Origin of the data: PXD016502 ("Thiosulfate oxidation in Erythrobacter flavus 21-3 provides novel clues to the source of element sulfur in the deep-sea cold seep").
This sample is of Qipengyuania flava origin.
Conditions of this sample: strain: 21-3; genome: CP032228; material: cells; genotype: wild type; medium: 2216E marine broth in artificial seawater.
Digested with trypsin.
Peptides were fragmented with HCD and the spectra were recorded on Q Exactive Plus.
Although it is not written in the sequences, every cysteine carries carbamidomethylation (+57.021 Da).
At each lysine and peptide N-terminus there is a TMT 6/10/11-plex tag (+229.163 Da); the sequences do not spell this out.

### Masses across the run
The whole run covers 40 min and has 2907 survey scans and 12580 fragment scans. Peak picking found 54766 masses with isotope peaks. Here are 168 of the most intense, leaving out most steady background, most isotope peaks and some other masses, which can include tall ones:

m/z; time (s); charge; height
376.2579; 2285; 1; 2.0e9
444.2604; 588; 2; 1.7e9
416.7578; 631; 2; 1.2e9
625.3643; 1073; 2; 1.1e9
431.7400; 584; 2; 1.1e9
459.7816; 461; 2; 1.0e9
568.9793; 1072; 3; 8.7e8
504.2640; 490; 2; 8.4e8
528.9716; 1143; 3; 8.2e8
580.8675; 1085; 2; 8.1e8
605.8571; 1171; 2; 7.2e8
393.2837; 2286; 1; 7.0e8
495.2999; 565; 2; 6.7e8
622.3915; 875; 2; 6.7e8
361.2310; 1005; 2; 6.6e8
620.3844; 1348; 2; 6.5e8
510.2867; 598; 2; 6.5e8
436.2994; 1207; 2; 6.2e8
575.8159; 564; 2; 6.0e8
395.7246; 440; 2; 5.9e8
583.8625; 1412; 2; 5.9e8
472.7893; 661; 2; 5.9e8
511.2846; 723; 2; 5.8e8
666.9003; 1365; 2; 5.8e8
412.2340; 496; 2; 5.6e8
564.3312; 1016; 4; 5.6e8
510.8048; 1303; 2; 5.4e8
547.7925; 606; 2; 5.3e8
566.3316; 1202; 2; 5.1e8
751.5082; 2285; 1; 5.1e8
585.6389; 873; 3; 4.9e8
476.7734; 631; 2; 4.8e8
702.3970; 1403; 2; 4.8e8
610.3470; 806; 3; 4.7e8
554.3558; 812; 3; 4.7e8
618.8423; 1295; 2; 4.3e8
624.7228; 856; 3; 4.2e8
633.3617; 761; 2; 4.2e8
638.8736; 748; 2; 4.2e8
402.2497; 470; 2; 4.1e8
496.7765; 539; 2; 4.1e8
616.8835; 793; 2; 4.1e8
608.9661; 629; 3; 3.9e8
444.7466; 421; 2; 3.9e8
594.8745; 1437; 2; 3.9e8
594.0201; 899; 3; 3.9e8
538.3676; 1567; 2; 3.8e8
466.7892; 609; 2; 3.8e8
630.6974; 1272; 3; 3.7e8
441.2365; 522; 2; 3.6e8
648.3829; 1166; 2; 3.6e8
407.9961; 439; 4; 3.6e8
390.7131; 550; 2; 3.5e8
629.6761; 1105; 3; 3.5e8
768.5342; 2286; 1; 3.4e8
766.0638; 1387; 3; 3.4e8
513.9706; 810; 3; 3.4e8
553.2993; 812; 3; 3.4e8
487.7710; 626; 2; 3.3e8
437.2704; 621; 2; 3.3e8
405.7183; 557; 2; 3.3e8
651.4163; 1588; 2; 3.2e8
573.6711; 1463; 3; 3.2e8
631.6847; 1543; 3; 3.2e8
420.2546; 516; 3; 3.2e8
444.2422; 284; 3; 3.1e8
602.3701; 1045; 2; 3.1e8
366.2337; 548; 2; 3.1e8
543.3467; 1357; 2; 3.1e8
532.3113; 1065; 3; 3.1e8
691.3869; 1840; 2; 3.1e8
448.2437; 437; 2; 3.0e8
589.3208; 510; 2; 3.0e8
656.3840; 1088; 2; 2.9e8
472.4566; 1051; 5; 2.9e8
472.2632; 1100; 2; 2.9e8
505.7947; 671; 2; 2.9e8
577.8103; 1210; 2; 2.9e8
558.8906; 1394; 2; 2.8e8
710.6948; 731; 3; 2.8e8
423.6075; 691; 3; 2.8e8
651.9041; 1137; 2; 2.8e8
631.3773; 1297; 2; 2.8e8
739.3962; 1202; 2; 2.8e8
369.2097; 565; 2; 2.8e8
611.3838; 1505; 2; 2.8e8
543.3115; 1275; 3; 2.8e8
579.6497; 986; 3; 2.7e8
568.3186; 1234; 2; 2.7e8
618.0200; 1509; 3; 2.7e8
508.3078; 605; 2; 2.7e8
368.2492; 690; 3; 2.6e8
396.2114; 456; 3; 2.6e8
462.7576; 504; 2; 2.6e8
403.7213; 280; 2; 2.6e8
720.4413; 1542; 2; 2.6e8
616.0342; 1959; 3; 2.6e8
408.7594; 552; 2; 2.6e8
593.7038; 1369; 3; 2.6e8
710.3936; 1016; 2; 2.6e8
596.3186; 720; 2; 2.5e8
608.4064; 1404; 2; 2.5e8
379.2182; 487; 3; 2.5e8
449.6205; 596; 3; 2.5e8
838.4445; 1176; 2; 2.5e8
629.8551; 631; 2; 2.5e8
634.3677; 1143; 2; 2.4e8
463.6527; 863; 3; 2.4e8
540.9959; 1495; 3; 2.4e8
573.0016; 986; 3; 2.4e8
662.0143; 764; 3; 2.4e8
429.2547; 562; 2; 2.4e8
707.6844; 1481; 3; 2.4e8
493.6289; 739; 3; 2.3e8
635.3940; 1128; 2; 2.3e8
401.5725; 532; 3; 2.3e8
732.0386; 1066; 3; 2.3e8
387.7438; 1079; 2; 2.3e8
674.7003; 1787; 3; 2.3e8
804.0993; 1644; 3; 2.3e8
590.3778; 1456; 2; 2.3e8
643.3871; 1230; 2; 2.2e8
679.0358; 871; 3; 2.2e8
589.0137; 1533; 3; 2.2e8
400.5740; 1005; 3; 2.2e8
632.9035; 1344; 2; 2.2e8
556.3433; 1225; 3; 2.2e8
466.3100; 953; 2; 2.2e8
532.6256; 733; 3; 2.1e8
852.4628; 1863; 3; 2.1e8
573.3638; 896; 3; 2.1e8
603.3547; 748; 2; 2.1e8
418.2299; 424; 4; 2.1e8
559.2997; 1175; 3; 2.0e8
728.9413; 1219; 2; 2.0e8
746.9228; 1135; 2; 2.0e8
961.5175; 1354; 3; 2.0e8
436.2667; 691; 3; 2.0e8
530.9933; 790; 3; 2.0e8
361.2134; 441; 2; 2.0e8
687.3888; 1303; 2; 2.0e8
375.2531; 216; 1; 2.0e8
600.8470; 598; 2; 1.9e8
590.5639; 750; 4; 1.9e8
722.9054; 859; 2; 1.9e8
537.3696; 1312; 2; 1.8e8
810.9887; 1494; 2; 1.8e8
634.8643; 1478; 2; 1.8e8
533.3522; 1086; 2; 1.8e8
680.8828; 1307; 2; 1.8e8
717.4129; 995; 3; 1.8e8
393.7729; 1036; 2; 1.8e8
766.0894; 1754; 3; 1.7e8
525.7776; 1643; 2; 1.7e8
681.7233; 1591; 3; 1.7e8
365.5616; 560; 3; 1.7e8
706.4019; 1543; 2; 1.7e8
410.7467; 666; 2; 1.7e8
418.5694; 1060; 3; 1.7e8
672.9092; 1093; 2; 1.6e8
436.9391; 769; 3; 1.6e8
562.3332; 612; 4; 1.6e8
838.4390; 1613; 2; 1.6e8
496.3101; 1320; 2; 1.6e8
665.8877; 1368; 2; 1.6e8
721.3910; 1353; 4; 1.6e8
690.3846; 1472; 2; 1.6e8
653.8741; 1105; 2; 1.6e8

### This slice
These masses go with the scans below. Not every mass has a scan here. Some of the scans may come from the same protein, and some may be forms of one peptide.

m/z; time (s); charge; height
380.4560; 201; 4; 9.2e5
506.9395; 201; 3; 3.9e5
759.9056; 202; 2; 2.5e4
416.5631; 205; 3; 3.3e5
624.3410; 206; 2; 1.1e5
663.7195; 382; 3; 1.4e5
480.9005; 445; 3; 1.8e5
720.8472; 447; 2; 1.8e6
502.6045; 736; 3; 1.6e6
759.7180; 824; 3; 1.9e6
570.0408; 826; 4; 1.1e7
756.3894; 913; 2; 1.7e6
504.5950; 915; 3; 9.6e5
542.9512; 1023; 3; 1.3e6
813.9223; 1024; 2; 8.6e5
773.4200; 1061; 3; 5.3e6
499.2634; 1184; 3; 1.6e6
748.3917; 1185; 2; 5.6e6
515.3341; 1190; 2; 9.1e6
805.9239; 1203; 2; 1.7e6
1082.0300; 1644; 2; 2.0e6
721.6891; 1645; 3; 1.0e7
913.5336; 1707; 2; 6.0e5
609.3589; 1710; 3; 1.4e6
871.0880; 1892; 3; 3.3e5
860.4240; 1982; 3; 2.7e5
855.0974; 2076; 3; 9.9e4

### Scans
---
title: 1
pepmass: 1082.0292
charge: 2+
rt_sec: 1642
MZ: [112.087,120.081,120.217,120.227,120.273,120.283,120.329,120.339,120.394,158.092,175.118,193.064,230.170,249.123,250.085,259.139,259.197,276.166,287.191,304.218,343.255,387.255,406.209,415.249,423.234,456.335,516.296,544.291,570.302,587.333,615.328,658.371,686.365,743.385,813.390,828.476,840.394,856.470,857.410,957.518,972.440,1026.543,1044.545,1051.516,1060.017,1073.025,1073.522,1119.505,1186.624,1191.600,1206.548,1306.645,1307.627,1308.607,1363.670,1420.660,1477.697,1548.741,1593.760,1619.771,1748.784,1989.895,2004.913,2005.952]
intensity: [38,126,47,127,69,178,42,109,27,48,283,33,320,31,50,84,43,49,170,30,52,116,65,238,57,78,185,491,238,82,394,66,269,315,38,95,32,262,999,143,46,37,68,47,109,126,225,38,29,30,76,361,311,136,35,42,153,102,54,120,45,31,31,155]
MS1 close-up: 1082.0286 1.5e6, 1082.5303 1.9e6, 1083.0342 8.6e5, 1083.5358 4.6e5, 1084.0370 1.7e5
Peak identities: {"y1 +R": 175.118, "y2 +T": 276.166, "y3 +F": 423.234, "y4 +F": 570.302, "y7 +GTE": 857.410, "y8 +D": 972.440, "y9 +F": 1119.505, "y10 +S": 1206.548, "y12 +IT": 1420.660, "y13 +G": 1477.697, "y14 +A": 1548.741, "y15 +A": 1619.771, "b1 +G": 287.191, "b2 +Q": 415.249, "b3 +E": 544.291, "b4 +A": 615.328, "b5 +A": 686.365, "b6 +G": 743.385, "b7 +I": 856.470, "b8 +T": 957.518, "b9 +S": 1044.545, "b11 +FD": 1306.645, "b12 +G": 1363.670, "b14 +TE": 1593.760, "y1-NH3": 158.092, "y2-NH3": 259.139, "y3-NH3": 406.209, "y7-NH3": 840.394, "b9-H2O": 1026.543, "a1": 259.197, "a2": 387.255, "a3": 516.296, "a4": 587.333, "a5": 658.371, "a7": 828.476, "precursor-H2O^2": 1073.025, "precursor-NH3^2": 1073.522, "internal FT": 249.123, "immonium R-NH3": 112.087, "immonium F": 120.081, "intact tag": 230.170}
What it could be:
1. GQEAAGITSFDGTEFFTR: almost certain

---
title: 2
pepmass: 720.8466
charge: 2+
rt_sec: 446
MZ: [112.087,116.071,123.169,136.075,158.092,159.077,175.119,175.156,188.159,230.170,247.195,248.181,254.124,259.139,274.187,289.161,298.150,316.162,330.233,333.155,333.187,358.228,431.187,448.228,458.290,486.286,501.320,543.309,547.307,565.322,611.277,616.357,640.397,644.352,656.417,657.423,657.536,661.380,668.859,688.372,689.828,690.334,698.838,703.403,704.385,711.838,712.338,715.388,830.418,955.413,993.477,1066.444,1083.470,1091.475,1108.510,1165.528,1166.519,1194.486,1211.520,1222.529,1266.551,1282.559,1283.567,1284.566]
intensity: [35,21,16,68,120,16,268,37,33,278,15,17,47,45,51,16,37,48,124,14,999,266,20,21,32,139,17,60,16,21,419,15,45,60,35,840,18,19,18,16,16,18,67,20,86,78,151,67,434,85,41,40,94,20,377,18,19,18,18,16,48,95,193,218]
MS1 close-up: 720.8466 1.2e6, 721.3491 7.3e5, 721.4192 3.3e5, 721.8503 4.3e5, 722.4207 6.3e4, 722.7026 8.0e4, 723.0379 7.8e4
Peak identities: {"y1 +R": 175.119, "y3 +GT": 333.187, "y5 +YD": 611.277, "y9": 955.413, "y10 +Q": 1083.470, "b1 +Q": 358.228, "b2 +Q": 486.286, "b3 +G": 543.309, "b4 +T": 644.352, "b5 +A": 715.388, "b6 +D": 830.418, "b7 +Y": 993.477, "b8 +D": 1108.510, "b9 +G": 1165.528, "y1-NH3": 158.092, "y2-NH3": 259.139, "y3-NH3": 316.162, "y4-NH3": 431.187, "y10-NH3": 1066.444, "b8-NH3": 1091.475, "a1": 330.233, "a2": 458.290, "a4": 616.357, "precursor-H2O^2": 711.838, "precursor-NH3^2": 712.338, "internal GT": 159.077, "immonium R-NH3": 112.087, "immonium Y": 136.075, "intact tag": 230.170}
What it could be:
1. QQGTADYDGTR: almost certain

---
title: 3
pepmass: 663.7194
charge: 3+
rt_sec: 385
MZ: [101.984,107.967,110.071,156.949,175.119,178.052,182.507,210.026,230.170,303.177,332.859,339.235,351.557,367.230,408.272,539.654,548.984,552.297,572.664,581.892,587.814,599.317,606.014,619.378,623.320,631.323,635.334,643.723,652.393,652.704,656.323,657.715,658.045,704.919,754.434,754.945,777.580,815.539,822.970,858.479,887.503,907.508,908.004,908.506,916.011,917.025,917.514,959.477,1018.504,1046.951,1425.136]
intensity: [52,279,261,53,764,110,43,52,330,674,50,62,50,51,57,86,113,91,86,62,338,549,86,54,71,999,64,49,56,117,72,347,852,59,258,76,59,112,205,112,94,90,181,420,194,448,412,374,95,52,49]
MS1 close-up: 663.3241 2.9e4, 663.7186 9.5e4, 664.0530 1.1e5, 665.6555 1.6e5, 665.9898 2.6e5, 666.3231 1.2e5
Peak identities: {"y1 +R": 175.119, "y9": 1018.504, "y10^2 +R": 587.814, "b3 +IKD": 815.539, "b3^2": 408.272, "b6^2 +RHE": 619.378, "b9^2 +QAA": 754.434, "b10^2 +H": 822.970, "b11^2 +A": 858.479, "precursor-H2O^3": 657.715, "precursor-NH3^3": 658.045, "immonium H": 110.071, "intact tag": 230.170}
What it could be:
1. IKDRHEQAAHAVR: more likely than not

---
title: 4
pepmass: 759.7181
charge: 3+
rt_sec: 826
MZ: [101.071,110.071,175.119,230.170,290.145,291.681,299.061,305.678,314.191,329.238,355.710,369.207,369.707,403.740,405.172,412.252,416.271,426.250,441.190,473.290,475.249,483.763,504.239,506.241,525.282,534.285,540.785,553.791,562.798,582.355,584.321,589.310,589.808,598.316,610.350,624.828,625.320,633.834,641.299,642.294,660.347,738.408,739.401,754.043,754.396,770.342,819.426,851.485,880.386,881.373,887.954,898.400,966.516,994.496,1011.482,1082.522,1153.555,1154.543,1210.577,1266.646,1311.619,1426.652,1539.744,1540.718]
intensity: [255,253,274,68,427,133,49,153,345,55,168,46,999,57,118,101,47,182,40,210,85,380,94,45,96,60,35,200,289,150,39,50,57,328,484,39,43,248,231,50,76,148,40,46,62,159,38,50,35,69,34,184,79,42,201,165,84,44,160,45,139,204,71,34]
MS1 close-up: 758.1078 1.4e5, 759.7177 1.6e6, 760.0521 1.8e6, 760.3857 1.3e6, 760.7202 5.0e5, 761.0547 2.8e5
Peak identities: {"y1 +R": 175.119, "y2 +D": 290.145, "y3 +D": 405.172, "y4 +V": 504.239, "y5 +H": 641.299, "y6 +E": 770.342, "y7 +Q": 898.400, "y8 +L": 1011.482, "y8^2": 506.241, "y9 +A": 1082.522, "y10 +A": 1153.555, "y11 +G": 1210.577, "y12 +T": 1311.619, "y13 +D": 1426.652, "y14 +I": 1539.744, "b1 +V": 329.238, "b2 +S": 416.271, "b3 +G": 473.290, "b4 +H": 610.350, "b4^2": 305.678, "b5 +Q": 738.408, "b5^2": 369.707, "b6 +I": 851.485, "b6^2": 426.250, "b7 +D": 966.516, "b7^2": 483.763, "b8^2 +T": 534.285, "b9^2 +G": 562.798, "b10^2 +A": 598.316, "b11^2 +A": 633.834, "b17^2": 994.496, "y7-H2O": 880.386, "y7-NH3": 881.373, "y7-NH3^2": 441.190, "b7-NH3^2": 475.249, "b8-H2O^2": 525.282, "b9-H2O^2": 553.791, "b10-H2O^2": 589.310, "b10-NH3^2": 589.808, "b11-H2O^2": 624.828, "b11-NH3^2": 625.320, "a4": 582.355, "precursor-NH3^3": 754.043, "immonium Q": 101.071, "immonium H": 110.071, "intact tag": 230.170}
What it could be:
1. VSGHQIDTGAALQEHVDDR: almost certain

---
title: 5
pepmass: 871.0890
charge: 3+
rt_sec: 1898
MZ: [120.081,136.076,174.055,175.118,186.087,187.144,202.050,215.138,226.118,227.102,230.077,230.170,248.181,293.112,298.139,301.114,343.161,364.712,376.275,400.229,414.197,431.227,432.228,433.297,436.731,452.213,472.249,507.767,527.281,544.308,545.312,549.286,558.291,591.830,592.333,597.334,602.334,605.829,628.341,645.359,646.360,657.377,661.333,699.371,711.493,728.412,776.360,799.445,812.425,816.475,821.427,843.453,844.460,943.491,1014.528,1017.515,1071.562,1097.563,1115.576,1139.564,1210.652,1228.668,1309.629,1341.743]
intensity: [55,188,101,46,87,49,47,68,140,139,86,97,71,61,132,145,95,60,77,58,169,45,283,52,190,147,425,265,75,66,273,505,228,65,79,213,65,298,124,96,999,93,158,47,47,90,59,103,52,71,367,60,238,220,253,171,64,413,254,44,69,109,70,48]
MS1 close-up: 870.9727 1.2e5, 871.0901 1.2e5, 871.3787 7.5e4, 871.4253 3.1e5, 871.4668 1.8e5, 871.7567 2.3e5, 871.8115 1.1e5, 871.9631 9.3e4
Peak identities: {"y1 +R": 175.118, "y5": 661.333, "y6 +D": 776.360, "b4": 657.377, "b5 +A": 728.412, "b6 +A": 799.445, "b7 +W[+31.9898]": 1017.515, "b9 +YE": 1309.629, "y5-CH4SO": 597.334, "y10-CH4SO": 1139.564, "immonium Y": 136.076, "intact tag": 230.170}
What it could be:
1. ADLQAAW[+31.9898]YEVAEQVDPLM[+15.9949]ER: about even

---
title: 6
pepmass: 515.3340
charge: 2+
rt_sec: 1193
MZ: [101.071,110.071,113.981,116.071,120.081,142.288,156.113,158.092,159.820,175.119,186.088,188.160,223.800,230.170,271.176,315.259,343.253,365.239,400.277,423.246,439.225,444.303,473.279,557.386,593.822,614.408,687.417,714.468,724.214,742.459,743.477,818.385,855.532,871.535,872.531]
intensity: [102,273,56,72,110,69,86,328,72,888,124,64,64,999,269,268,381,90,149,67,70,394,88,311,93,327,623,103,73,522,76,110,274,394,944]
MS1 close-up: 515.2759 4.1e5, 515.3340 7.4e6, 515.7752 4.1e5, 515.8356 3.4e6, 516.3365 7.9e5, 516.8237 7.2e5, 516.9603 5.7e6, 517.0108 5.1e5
Peak identities: {"y1 +R": 175.119, "y4 +GQL": 473.279, "y6 +TI": 687.417, "b1 +I": 343.253, "b2 +T": 444.303, "b3 +I": 557.386, "b4 +G": 614.408, "b5 +Q": 742.459, "y1-NH3": 158.092, "y2-NH3": 271.176, "a1": 315.259, "a5": 714.468, "internal GQ": 186.088, "immonium Q": 101.071, "intact tag": 230.170}
What it could be:
1. ITIGQLR: almost certain

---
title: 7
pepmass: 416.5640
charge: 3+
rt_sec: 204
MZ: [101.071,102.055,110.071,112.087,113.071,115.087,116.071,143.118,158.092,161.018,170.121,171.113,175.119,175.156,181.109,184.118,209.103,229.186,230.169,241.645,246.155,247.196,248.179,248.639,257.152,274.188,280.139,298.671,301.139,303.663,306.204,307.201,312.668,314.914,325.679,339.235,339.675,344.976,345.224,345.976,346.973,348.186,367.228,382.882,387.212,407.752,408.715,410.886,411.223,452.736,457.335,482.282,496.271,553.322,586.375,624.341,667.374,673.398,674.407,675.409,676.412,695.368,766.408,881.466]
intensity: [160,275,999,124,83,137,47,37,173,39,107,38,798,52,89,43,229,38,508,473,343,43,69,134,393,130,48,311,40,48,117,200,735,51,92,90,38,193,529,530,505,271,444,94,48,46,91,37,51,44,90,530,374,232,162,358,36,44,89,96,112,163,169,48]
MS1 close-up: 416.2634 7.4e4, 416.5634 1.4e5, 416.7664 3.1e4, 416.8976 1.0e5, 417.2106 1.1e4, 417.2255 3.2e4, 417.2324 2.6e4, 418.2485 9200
Peak identities: {"y1 +R": 175.119, "y2 +V": 274.188, "y3 +A": 345.224, "y4 +H": 482.282, "y4^2": 241.645, "y5 +A": 553.322, "y8 +EQA": 881.466, "b1 +H": 367.228, "b1^2": 184.118, "b2 +E": 496.271, "b2^2": 248.639, "b3^2 +Q": 312.668, "b4 +A": 695.368, "b4^2": 348.186, "b5 +A": 766.408, "y1-NH3": 158.092, "b3-H2O^2": 303.663, "b4-NH3^2": 339.675, "a1": 339.235, "a4": 667.374, "precursor-NH3^3": 410.886, "precursor^2": 624.341, "internal AV-CO": 143.118, "internal AV": 171.113, "internal AH-CO": 181.109, "internal AH": 209.103, "internal AAH": 280.139, "immonium Q": 101.071, "immonium E": 102.055, "immonium H": 110.071, "immonium R-NH3": 112.087, "intact tag": 230.169, "precursor-NH3^3 iso1": 411.223}
What it could be:
1. HEQAAHAVR: almost certain

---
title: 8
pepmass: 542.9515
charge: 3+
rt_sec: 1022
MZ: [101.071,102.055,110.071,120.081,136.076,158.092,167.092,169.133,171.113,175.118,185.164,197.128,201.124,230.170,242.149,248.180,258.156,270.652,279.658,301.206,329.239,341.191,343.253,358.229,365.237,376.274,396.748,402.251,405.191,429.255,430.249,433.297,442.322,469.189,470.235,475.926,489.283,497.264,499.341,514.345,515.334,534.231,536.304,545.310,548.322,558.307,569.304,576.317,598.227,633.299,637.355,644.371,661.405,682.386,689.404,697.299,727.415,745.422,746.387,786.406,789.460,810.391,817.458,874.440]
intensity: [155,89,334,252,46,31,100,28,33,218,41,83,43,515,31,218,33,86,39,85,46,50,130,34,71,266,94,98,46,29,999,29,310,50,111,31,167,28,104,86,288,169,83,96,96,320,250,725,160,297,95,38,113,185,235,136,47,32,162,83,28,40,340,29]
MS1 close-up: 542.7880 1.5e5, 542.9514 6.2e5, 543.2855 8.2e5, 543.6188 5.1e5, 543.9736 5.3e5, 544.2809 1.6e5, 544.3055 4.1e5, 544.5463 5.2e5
Peak identities: {"y1 +R": 175.118, "y3 +M[+15.9949]M[+15.9949]": 469.189, "y4 +E": 598.227, "y5 +V": 697.299, "y6 +I": 810.391, "b3 +GTT": 489.283, "b4 +S": 576.317, "b5 +L": 689.404, "b6 +Q": 817.458, "y1-NH3": 158.092, "y2-CH4SO": 258.156, "y3-CH4SO": 405.191, "y4-CH4SO": 534.231, "y5-CH4SO": 633.299, "y6-CH4SO": 746.387, "y7-CH4SO": 874.440, "b4-H2O": 558.307, "a4": 548.322, "a5": 661.405, "a6": 789.460, "immonium Q": 101.071, "immonium E": 102.055, "intact tag": 230.170}
What it could be:
1. GTTSLQIVEM[+15.9949]M[+15.9949]R: almost certain

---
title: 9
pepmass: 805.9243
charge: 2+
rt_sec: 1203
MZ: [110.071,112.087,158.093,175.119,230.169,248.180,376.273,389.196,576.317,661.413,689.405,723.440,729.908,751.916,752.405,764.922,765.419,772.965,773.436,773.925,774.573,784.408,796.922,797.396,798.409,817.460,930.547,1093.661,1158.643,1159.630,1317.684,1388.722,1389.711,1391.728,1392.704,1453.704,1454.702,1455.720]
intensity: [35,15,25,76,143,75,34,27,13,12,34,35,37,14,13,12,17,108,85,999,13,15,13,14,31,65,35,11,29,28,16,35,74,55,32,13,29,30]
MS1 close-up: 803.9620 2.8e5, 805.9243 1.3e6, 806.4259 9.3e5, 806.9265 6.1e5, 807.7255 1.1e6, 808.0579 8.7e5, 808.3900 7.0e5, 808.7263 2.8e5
Peak identities: {"y1 +R": 175.119, "b4": 576.317, "b5 +L": 689.405, "b6 +Q": 817.460, "b7 +I": 930.547, "b9 +VE": 1158.643, "y1-NH3": 158.093, "y3-CH4SO": 389.196, "precursor-CH4SO^2": 773.925, "precursor-H2O^2": 796.922, "immonium R-NH3": 112.087, "intact tag": 230.169}
What it could be:
1. GTTSLQIVEM[+15.9949]MR: about even
2. GTTSLQIVEMM[+15.9949]R: about even
Localization is not certain.

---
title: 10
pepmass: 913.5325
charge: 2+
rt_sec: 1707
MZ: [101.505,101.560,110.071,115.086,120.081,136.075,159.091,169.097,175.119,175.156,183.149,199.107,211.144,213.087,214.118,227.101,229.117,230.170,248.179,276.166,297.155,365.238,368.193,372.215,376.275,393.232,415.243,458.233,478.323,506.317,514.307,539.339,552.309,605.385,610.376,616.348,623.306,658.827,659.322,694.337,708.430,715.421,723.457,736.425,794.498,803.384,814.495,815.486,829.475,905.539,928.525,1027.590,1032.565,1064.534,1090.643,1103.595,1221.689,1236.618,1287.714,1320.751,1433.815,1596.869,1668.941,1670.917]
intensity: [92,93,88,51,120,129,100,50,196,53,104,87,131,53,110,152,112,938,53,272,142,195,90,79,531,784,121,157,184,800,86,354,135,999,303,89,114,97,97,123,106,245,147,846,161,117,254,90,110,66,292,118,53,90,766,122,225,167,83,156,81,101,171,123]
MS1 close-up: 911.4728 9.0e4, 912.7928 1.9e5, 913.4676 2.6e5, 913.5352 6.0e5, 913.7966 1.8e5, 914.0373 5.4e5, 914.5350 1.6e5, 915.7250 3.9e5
Peak identities: {"y1 +K": 376.275, "y2 +Y": 539.339, "y3 +A": 610.376, "y4 +L": 723.457, "y5 +A": 794.498, "y8 +PAQ": 1090.643, "y9 +M": 1221.689, "y10 +V": 1320.751, "b1 +Y": 393.232, "b2 +I": 506.317, "b3 +V": 605.385, "b4 +M": 736.425, "b7 +PAQ": 1032.565, "a1": 365.238, "a2": 478.323, "a4": 708.430, "internal PA": 169.097, "internal PAQ": 297.155, "internal PAQA": 368.193, "internal PAQALA": 552.309, "immonium Y": 136.075, "intact tag": 230.170}
What it could be:
1. YIVMPAQALAYK: almost certain

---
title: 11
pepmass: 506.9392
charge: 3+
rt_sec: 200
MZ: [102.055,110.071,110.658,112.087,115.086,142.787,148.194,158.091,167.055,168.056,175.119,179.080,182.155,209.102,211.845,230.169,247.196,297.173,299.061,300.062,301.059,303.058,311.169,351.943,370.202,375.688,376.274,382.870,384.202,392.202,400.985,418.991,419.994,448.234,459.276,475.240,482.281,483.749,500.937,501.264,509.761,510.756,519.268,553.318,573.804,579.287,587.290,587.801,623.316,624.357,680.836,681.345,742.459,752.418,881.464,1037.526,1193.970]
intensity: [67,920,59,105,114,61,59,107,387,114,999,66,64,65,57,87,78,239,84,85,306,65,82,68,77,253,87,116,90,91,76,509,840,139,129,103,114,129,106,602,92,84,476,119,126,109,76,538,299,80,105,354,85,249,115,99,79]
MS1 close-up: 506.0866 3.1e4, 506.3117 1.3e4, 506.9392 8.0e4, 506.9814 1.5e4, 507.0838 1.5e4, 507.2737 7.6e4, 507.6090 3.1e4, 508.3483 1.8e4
Against scan 7, the neutral mass is about 271.13 Da heavier. Shared peaks include scan 7's y1, y4, y5 and y8. Shifted by that mass, divided by the ion's charge: that scan's b2^2 to 384.202 (b4^2 here), b3^2 to 448.234 (b5^2 here), b4^2 to 483.749 (b6^2 here), b5 to 1037.526 (b7 here).
Peak identities: {"y1 +R": 175.119, "y4 +HAV": 482.281, "y5 +A": 553.318, "y6 +A": 624.357, "y7 +Q": 752.418, "y8 +E": 881.464, "y9^2 +H": 509.761, "b4^2": 384.202, "b5^2 +Q": 448.234, "b6^2 +A": 483.749, "b7 +A": 1037.526, "b7^2": 519.268, "b8^2 +H": 587.801, "b9^2 +A": 623.316, "y1-NH3": 158.091, "b3-NH3^2": 311.169, "b4-NH3^2": 375.688, "b6-NH3^2": 475.240, "b7-NH3^2": 510.756, "b8-NH3^2": 579.287, "precursor-H2O^3": 500.937, "precursor-NH3^3": 501.264, "internal AH": 209.102, "immonium E": 102.055, "immonium H": 110.071, "immonium R-NH3": 112.087, "intact tag": 230.169}
What it could be:
1. DRHEQAAHAVR: highly likely

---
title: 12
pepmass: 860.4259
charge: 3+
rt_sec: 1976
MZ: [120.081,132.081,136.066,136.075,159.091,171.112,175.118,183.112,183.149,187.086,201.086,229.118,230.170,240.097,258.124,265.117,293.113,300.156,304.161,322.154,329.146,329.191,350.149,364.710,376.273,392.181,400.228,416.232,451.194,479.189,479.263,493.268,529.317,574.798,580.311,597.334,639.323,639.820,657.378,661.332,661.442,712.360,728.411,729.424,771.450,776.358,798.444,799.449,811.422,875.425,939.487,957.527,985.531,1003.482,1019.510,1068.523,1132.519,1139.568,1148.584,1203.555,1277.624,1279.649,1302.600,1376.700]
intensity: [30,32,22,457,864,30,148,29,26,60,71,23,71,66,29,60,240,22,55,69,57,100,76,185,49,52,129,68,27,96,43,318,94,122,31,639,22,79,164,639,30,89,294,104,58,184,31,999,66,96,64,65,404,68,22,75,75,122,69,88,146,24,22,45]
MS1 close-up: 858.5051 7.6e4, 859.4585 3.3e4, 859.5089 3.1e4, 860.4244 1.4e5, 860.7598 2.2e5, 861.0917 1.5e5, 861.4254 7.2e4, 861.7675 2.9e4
Peak identities: {"y1 +R": 175.118, "y2 +E": 304.161, "y3 +M[+15.9949]": 451.194, "y5 +PL": 661.332, "y6 +D": 776.358, "y7 +V": 875.425, "y8 +Q": 1003.482, "y9 +E": 1132.519, "y10 +A": 1203.555, "b2 +AD": 416.232, "b3 +L": 529.317, "b4 +Q": 657.378, "b5 +A": 728.411, "b6 +A": 799.449, "b7 +W": 985.531, "b8 +Y": 1148.584, "b9 +E": 1277.624, "b10 +V": 1376.700, "y5-CH4SO": 597.334, "y6-CH4SO": 712.360, "y7-CH4SO": 811.422, "y8-CH4SO": 939.487, "y9-CH4SO": 1068.523, "y10-CH4SO": 1139.568, "a6": 771.450, "a7": 957.527, "internal VA": 171.112, "internal AE": 201.086, "internal DL": 229.118, "internal AW": 258.124, "internal YE-CO": 265.117, "internal YE": 293.113, "internal EVA": 300.156, "internal WY-CO": 322.154, "internal AEQ": 329.146, "internal WY": 350.149, "internal YEV": 392.181, "internal WYE": 479.189, "immonium Y": 136.075, "immonium W": 159.091, "intact tag": 230.170}
What it could be:
1. ADLQAAWYEVAEQVDPLM[+15.9949]ER: almost certain

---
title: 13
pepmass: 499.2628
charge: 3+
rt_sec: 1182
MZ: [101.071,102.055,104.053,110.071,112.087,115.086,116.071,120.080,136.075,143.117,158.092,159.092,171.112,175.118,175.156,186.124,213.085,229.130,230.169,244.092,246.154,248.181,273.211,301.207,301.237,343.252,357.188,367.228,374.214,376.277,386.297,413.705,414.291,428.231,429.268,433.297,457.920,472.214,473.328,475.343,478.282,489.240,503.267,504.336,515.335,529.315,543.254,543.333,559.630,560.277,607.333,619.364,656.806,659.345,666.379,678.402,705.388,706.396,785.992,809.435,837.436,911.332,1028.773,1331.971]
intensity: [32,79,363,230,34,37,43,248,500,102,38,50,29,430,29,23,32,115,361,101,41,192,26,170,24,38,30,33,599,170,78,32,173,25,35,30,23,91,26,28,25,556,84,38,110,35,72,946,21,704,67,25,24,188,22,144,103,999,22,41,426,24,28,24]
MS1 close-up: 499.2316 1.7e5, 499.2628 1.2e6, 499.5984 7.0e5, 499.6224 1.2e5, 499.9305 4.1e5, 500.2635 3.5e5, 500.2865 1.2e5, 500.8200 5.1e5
Peak identities: {"y1 +R": 175.118, "y2 +A": 246.154, "y4 +GA": 374.214, "y5 +N[+0.9840]": 489.240, "y6 +A": 560.277, "y7 +V": 659.345, "b1 +A": 301.207, "b2 +I": 414.291, "b3 +E": 543.333, "b4 +Y": 706.396, "b5 +M": 837.436, "y1-NH3": 158.092, "y2-NH3": 229.130, "y4-NH3": 357.188, "y5-NH3": 472.214, "y6-NH3": 543.254, "a1": 273.211, "a2": 386.297, "a3": 515.335, "a4": 678.402, "a5": 809.435, "internal VA-CO": 143.117, "internal VA": 171.112, "internal AN[+0.9840]G": 244.092, "immonium E": 102.055, "immonium M": 104.053, "immonium R-NH3": 112.087, "immonium Y": 136.075, "intact tag": 230.169}
What it could be:
1. AIEYMVAN[+0.9840]GAAR: almost certain

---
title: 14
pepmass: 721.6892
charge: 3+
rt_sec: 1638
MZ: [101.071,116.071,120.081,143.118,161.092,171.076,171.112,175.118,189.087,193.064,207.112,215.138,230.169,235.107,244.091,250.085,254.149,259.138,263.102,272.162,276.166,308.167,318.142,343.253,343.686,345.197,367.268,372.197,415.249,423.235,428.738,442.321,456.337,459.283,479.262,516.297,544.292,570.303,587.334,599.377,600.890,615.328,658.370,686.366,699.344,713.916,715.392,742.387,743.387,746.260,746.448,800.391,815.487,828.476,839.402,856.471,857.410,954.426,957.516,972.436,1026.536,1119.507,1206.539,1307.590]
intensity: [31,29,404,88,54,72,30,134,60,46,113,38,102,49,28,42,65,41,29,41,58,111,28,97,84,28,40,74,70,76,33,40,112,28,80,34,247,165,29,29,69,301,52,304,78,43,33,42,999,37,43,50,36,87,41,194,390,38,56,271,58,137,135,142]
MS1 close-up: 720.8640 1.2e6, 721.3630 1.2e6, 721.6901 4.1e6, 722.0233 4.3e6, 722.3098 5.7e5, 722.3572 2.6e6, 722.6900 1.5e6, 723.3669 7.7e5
The same neutral mass as scan 1, at another charge and at about the same time. Recurring here: that scan's y1, y2, y3, y4, y7, y8, y9 and y10.
Peak identities: {"y1 +R": 175.118, "y2 +T": 276.166, "y3 +F": 423.235, "y4 +F": 570.303, "y5 +E": 699.344, "y6 +T": 800.391, "y7 +G": 857.410, "y8 +D": 972.436, "y9 +F": 1119.507, "y10 +S": 1206.539, "y11 +T": 1307.590, "b2 +GQ": 415.249, "b3 +E": 544.292, "b4 +A": 615.328, "b5 +A": 686.366, "b6 +G": 743.387, "b7 +I": 856.471, "b8 +T": 957.516, "y2-NH3": 259.138, "y7-H2O": 839.402, "y8-H2O": 954.426, "b9-H2O": 1026.536, "a3": 516.297, "a4": 587.334, "a5": 658.370, "a6": 715.392, "a7": 828.476, "internal GI-CO": 143.118, "internal TS-CO": 161.092, "internal TS-H2O": 171.076, "internal GI": 171.112, "internal TS": 189.087, "internal SF-CO": 207.112, "internal IT": 215.138, "internal SF": 235.107, "internal GIT-H2O": 254.149, "internal FD": 263.102, "internal GIT": 272.162, "immonium Q": 101.071, "immonium F": 120.081, "intact tag": 230.169}
What it could be:
1. GQEAAGITSFDGTEFFTR: almost certain

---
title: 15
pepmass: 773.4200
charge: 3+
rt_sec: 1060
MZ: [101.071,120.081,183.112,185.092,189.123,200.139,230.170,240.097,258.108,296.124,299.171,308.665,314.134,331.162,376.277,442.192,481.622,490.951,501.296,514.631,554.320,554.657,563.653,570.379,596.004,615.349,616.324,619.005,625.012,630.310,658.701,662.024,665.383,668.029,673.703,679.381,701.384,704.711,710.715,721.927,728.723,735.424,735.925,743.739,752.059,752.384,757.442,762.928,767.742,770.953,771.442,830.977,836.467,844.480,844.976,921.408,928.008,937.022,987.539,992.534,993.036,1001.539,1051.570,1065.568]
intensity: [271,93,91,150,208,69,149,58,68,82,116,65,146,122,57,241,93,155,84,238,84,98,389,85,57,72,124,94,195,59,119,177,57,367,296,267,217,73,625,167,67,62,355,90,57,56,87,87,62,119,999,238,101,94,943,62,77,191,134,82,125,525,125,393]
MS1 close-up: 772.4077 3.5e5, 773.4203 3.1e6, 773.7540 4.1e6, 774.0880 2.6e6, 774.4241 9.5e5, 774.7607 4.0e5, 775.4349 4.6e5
Peak identities: {"y2 +VA": 189.123, "y6": 630.310, "b2 +RD": 501.296, "b3 +D": 616.324, "b3^2": 308.665, "b6^2 +KQQ": 615.349, "b7^2 +Q": 679.381, "b8^2 +L": 735.925, "b9^2 +A": 771.442, "b10^2 +F": 844.976, "b12^2 +PS": 937.022, "b13^2 +E": 1001.539, "b14^2 +Q": 1065.568, "y3-H2O": 299.171, "b9-NH3^2": 762.928, "b10-NH3^2": 836.467, "b12-H2O^2": 928.008, "b13-H2O^2": 992.534, "precursor-NH3^3": 767.742, "internal PS": 185.092, "internal EQ-H2O": 240.097, "internal EQ": 258.108, "internal PSE-H2O": 296.124, "internal PSE": 314.134, "internal PSEQ": 442.192, "immonium Q": 101.071, "immonium F": 120.081, "intact tag": 230.170, "b13-H2O^2 iso1": 993.036}
What it could be:
1. RDDKQQQLAFPSEQVA: almost certain

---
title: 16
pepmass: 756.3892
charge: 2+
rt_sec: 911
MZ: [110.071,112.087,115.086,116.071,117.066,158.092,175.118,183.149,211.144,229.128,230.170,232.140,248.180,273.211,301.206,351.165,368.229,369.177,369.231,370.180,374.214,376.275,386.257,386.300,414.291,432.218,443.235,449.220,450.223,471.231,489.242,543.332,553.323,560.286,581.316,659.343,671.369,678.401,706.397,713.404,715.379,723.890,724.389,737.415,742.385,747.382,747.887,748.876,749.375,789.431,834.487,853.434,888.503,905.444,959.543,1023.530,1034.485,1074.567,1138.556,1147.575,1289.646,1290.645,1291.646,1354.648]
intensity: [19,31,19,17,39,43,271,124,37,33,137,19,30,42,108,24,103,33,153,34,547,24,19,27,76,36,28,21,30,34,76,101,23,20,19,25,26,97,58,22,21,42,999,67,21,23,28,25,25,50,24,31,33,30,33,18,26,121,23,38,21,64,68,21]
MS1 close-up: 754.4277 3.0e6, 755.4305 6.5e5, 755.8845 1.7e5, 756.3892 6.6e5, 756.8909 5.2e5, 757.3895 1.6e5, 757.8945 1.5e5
Compared with scan 13, this peptide measures about 16.00 Da heavier. Recurring here: that scan's b2, b3, b4, y1, y4, y5, y6 and y7. Moved by the same mass: scan 13's b5 to 853.434.
Peak identities: {"y1 +R": 175.118, "y4 +GAA": 374.214, "y5 +N[+0.9840]": 489.242, "y6 +A": 560.286, "y7 +V": 659.343, "b1 +A": 301.206, "b2 +I": 414.291, "b3 +E": 543.332, "b4 +Y": 706.397, "b5 +M[+15.9949]": 853.434, "b7 +VA": 1023.530, "b8 +N[+0.9840]": 1138.556, "y1-NH3": 158.092, "y2-NH3": 229.128, "y8-CH4SO": 742.385, "y9-CH4SO": 905.444, "y10-CH4SO": 1034.485, "y11-CH4SO": 1147.575, "b5-CH4SO": 789.431, "b6-CH4SO": 888.503, "b7-CH4SO": 959.543, "b8-CH4SO": 1074.567, "a1": 273.211, "a2": 386.300, "a4": 678.401, "precursor-CH4SO^2": 724.389, "precursor-H2O^2": 747.382, "immonium R-NH3": 112.087, "intact tag": 230.170, "precursor-H2O^2 iso1": 747.887}
What it could be:
1. AIEYM[+15.9949]VAN[+0.9840]GAAR: almost certain

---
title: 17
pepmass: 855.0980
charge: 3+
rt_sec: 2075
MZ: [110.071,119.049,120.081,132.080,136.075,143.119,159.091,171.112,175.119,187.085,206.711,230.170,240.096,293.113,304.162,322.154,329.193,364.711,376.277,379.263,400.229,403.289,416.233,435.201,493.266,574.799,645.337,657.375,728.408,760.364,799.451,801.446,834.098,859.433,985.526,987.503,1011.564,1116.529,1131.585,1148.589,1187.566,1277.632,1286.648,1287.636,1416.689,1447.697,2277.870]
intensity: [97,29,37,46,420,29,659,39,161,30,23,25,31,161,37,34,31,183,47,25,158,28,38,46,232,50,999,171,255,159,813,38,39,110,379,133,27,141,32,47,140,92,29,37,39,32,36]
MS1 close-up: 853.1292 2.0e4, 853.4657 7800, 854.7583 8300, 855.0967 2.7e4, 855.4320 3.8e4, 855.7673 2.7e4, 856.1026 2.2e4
Against scan 12, the neutral mass is about 15.98 Da lighter. Recurring here: scan 12's b4, b5, b6, b7, b8, b9, y1 and y2. Moved by the same mass: scan 12's y3 to 435.201, y5 to 645.337, y6 to 760.364, y7 to 859.433, y9 to 1116.529.
Peak identities: {"y1 +R": 175.119, "y2 +E": 304.162, "y3 +M": 435.201, "y5 +PL": 645.337, "y6 +D": 760.364, "y7 +V": 859.433, "y9 +EQ": 1116.529, "y10 +A": 1187.566, "y11 +V": 1286.648, "b2 +AD": 416.233, "b4 +LQ": 657.375, "b5 +A": 728.408, "b6 +A": 799.451, "b7 +W": 985.526, "b8 +Y": 1148.589, "b9 +E": 1277.632, "internal VA-CO": 143.119, "internal VA": 171.112, "internal YE": 293.113, "immonium Y": 136.075, "immonium W": 159.091, "intact tag": 230.170}
What it could be:
1. ADLQAAWYEVAEQVDPLMER: highly likely

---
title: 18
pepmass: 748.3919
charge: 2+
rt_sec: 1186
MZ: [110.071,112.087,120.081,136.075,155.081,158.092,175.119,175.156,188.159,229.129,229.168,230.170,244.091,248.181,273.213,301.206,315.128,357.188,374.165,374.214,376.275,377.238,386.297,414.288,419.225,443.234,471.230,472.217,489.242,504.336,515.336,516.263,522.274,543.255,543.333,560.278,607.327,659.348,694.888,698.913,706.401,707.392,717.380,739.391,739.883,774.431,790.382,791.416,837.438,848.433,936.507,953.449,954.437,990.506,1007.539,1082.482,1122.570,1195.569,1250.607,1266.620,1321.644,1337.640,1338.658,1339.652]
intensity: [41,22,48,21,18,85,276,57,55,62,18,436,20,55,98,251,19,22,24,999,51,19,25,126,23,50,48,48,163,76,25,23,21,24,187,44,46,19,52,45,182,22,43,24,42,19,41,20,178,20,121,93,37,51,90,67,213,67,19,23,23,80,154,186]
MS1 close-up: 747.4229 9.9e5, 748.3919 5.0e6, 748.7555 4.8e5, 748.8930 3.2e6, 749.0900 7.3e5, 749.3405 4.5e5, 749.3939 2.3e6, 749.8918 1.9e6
The same neutral mass as scan 13, in a different charge state and at about the same time. Shared peaks include that scan's b3, b4, b5, y1, y4, y5, y6 and y7.
Peak identities: {"y1 +R": 175.119, "y4 +GAA": 374.214, "y5 +N[+0.9840]": 489.242, "y6 +A": 560.278, "y7 +V": 659.348, "y8 +M": 790.382, "y9 +Y": 953.449, "y10 +E": 1082.482, "y11 +I": 1195.569, "b1 +A": 301.206, "b2 +I": 414.288, "b3 +E": 543.333, "b4 +Y": 706.401, "b5 +M": 837.438, "b6 +V": 936.507, "b7 +A": 1007.539, "b8 +N[+0.9840]": 1122.570, "b10 +GA": 1250.607, "b11 +A": 1321.644, "y1-NH3": 158.092, "y2-NH3": 229.129, "y4-NH3": 357.188, "y5-NH3": 472.217, "y6-NH3": 543.255, "a1": 273.213, "a2": 386.297, "a3": 515.336, "precursor-H2O^2": 739.391, "precursor-NH3^2": 739.883, "internal AN[+0.9840]G": 244.091, "internal AN[+0.9840]GA": 315.128, "immonium R-NH3": 112.087, "immonium Y": 136.075, "intact tag": 230.170}
What it could be:
1. AIEYMVAN[+0.9840]GAAR: almost certain

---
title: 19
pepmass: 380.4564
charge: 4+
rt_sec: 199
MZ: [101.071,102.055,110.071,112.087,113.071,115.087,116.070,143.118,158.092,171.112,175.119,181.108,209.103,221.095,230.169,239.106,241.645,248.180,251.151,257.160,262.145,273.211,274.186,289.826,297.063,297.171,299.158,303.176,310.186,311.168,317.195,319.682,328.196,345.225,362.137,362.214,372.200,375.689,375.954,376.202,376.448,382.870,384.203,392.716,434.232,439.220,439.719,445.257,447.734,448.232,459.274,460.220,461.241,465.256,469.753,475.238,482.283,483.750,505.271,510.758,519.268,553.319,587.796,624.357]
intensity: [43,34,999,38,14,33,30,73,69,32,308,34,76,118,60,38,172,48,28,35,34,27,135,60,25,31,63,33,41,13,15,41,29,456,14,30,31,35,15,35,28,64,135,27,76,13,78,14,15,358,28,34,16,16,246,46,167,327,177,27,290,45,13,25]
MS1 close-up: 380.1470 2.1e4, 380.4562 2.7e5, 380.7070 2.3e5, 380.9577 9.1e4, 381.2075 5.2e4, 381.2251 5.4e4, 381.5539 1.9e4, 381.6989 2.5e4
The same neutral mass as scan 11, in a different charge state and at about the same time. Recurring here: that scan's b5^2, b6^2, b7^2, b8^2, y1, y4, y5 and y6.
Peak identities: {"y1 +R": 175.119, "y2 +V": 274.186, "y3 +A": 345.225, "y4 +H": 482.283, "y4^2": 241.645, "y5 +A": 553.319, "y6 +A": 624.357, "b2^2 +DR": 251.151, "b3^2 +H": 319.682, "b4^2 +E": 384.203, "b5^2 +Q": 448.232, "b5^3": 299.158, "b6^2 +A": 483.750, "b7^2 +A": 519.268, "b8^2 +H": 587.796, "y1-NH3": 158.092, "y2-NH3": 257.160, "y3-NH3": 328.196, "y4-NH3": 465.256, "b3-NH3^2": 311.168, "b4-NH3^2": 375.689, "b5-NH3^2": 439.719, "b6-NH3^2": 475.238, "b7-NH3^2": 510.758, "precursor-H2O^4": 375.954, "precursor-NH3^4": 376.202, "internal AV-CO": 143.118, "internal AV": 171.112, "internal AH-CO": 181.108, "internal AH": 209.103, "immonium Q": 101.071, "immonium E": 102.055, "immonium H": 110.071, "immonium R-NH3": 112.087, "intact tag": 230.169, "precursor-NH3^4 iso1": 376.448}
What it could be:
1. DRHEQAAHAVR: almost certain

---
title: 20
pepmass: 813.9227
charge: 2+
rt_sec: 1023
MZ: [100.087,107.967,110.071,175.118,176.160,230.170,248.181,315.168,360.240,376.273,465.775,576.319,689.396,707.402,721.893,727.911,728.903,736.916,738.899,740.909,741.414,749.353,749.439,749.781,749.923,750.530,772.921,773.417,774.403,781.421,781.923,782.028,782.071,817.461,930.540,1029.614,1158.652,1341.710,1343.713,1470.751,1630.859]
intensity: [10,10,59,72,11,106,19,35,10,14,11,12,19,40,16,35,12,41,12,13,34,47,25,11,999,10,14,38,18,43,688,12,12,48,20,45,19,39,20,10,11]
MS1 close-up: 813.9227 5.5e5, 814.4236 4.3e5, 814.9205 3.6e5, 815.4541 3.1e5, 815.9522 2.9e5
Same neutral mass as scan 8, at another charge and at about the same time. Recurring here: that scan's b4, b5, b6 and y1.
Peak identities: {"y1 +R": 175.118, "b4": 576.319, "b5 +L": 689.396, "b6 +Q": 817.461, "b7 +I": 930.540, "b8 +V": 1029.614, "b9 +E": 1158.652, "a2": 360.240, "precursor-CH4SO^2": 781.923, "intact tag": 230.170}
What it could be:
1. GTTSLQIVEM[+15.9949]M[+15.9949]R: highly likely

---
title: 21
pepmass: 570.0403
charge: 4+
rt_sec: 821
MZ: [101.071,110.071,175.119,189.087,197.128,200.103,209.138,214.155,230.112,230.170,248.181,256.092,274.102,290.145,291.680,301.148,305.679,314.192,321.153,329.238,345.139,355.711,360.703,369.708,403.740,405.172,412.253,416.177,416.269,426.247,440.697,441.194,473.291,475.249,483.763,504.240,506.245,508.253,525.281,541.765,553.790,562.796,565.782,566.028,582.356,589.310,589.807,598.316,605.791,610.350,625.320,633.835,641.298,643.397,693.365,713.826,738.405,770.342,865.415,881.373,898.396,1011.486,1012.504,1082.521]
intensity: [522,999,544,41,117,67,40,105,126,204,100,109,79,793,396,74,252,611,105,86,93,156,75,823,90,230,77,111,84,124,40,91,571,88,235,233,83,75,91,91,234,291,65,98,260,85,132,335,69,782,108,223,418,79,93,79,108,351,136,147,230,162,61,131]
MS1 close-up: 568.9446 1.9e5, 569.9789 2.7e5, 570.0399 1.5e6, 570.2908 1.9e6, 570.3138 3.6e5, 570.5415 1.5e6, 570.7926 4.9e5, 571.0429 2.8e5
The same neutral mass as scan 4, in a different charge state and at about the same time. Shared peaks include that scan's y3, y4, y5, y6, y7, y8, y8^2 and y9.
Peak identities: {"y1 +R": 175.119, "y2 +D": 290.145, "y3 +D": 405.172, "y4 +V": 504.240, "y5 +H": 641.298, "y5^2": 321.153, "y6 +E": 770.342, "y7 +Q": 898.396, "y8 +L": 1011.486, "y8^2": 506.245, "y9 +A": 1082.521, "y9^2": 541.765, "y11^2 +GA": 605.791, "y13^2 +DT": 713.826, "b1 +V": 329.238, "b2 +S": 416.269, "b3 +G": 473.291, "b4 +H": 610.350, "b4^2": 305.679, "b5 +Q": 738.405, "b5^2": 369.708, "b6^2 +I": 426.247, "b7^2 +D": 483.763, "b9^2 +TG": 562.796, "b10^2 +A": 598.316, "b11^2 +A": 633.835, "y7-NH3": 881.373, "y7-H2O^2": 440.697, "y7-NH3^2": 441.194, "b5-H2O^2": 360.703, "b7-NH3^2": 475.249, "b8-H2O^2": 525.281, "b9-H2O^2": 553.790, "b10-H2O^2": 589.310, "b10-NH3^2": 589.807, "b11-NH3^2": 625.320, "a4": 582.356, "precursor-NH3^4": 565.782, "internal GAA": 200.103, "internal TGA": 230.112, "internal DTG-H2O": 256.092, "internal DTG": 274.102, "internal TGAA": 301.148, "internal DTGA": 345.139, "internal LQEH": 508.253, "immonium Q": 101.071, "immonium H": 110.071, "intact tag": 230.170, "precursor-NH3^4 iso1": 566.028}
What it could be:
1. VSGHQIDTGAALQEHVDDR: almost certain

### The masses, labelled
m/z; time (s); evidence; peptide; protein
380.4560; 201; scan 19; DRHEQAAHAVR; raiA
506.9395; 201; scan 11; DRHEQAAHAVR; raiA
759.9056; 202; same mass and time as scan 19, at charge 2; DRHEQAAHAVR; raiA
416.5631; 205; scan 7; HEQAAHAVR; raiA
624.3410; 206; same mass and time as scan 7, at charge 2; HEQAAHAVR; raiA
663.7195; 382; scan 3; IKDRHEQAAHAVR (uncertain); raiA, if the peptide is right
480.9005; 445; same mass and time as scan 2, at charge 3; QQGTADYDGTR; Translocation/assembly module TamB (A0A3T1CGW7)
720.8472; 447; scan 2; QQGTADYDGTR; Translocation/assembly module TamB (A0A3T1CGW7)
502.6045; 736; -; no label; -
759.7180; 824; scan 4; VSGHQIDTGAALQEHVDDR; raiA
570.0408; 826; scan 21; VSGHQIDTGAALQEHVDDR; raiA
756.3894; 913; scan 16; AIEYM[+15.9949]VAN[+0.9840]GAAR; DUF885 domain-containing protein (A0A3T1CE27)
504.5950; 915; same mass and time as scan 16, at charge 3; AIEYM[+15.9949]VAN[+0.9840]GAAR; DUF885 domain-containing protein (A0A3T1CE27)
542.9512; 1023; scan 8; GTTSLQIVEM[+15.9949]M[+15.9949]R; purF
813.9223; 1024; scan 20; GTTSLQIVEM[+15.9949]M[+15.9949]R; purF
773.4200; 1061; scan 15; RDDKQQQLAFPSEQVA; purF
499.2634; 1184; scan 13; AIEYMVAN[+0.9840]GAAR; DUF885 domain-containing protein (A0A3T1CE27)
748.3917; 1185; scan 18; AIEYMVAN[+0.9840]GAAR; DUF885 domain-containing protein (A0A3T1CE27)
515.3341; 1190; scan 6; ITIGQLR; Translocation/assembly module TamB (A0A3T1CGW7)
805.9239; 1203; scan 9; GTTSLQIVEM[+15.9949]MR (site uncertain); purF
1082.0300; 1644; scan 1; GQEAAGITSFDGTEFFTR; purF
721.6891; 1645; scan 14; GQEAAGITSFDGTEFFTR; purF
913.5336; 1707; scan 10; YIVMPAQALAYK; DUF885 domain-containing protein (A0A3T1CE27)
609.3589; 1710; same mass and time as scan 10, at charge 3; YIVMPAQALAYK; DUF885 domain-containing protein (A0A3T1CE27)
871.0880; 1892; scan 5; ADLQAAW[+31.9898]YEVAEQVDPLM[+15.9949]ER (only a guess); DUF885 domain-containing protein (A0A3T1CE27), if the peptide is right
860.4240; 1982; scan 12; ADLQAAWYEVAEQVDPLM[+15.9949]ER; DUF885 domain-containing protein (A0A3T1CE27)
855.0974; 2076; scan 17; ADLQAAWYEVAEQVDPLMER; DUF885 domain-containing protein (A0A3T1CE27)

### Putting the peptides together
- Scans 1, 8, 9, 14, 15 and 20: 3 peptides of Amidophosphoribosyltransferase (purF, A0A222EV20, Qipengyuania flava). These scans cover residues 45-62, 370-381 and 475-490 of its 490 residues.
- Scans 2 and 6: 2 peptides of Translocation/assembly module TamB (EKJ_10690, A0A3T1CGW7, Qipengyuania flava). These scans cover residues 396-406 and 653-659 of its 1400 residues.
- Scans 4, 7, 11, 19 and 21: 3 peptides of Ribosome hibernation promoting factor (raiA, A0A5P6N8J8, Qipengyuania flava). These scans cover residues 5-23 and 97-107 of its 189 residues. Scan 3 may belong here too.
- Scans 10, 12, 13, 16, 17 and 18: 3 peptides of DUF885 domain-containing protein (EKJ_00770, A0A3T1CE27, Qipengyuania flava). These scans cover residues 346-365, 513-524 and 534-545 of its 599 residues. Scan 5 may belong here too.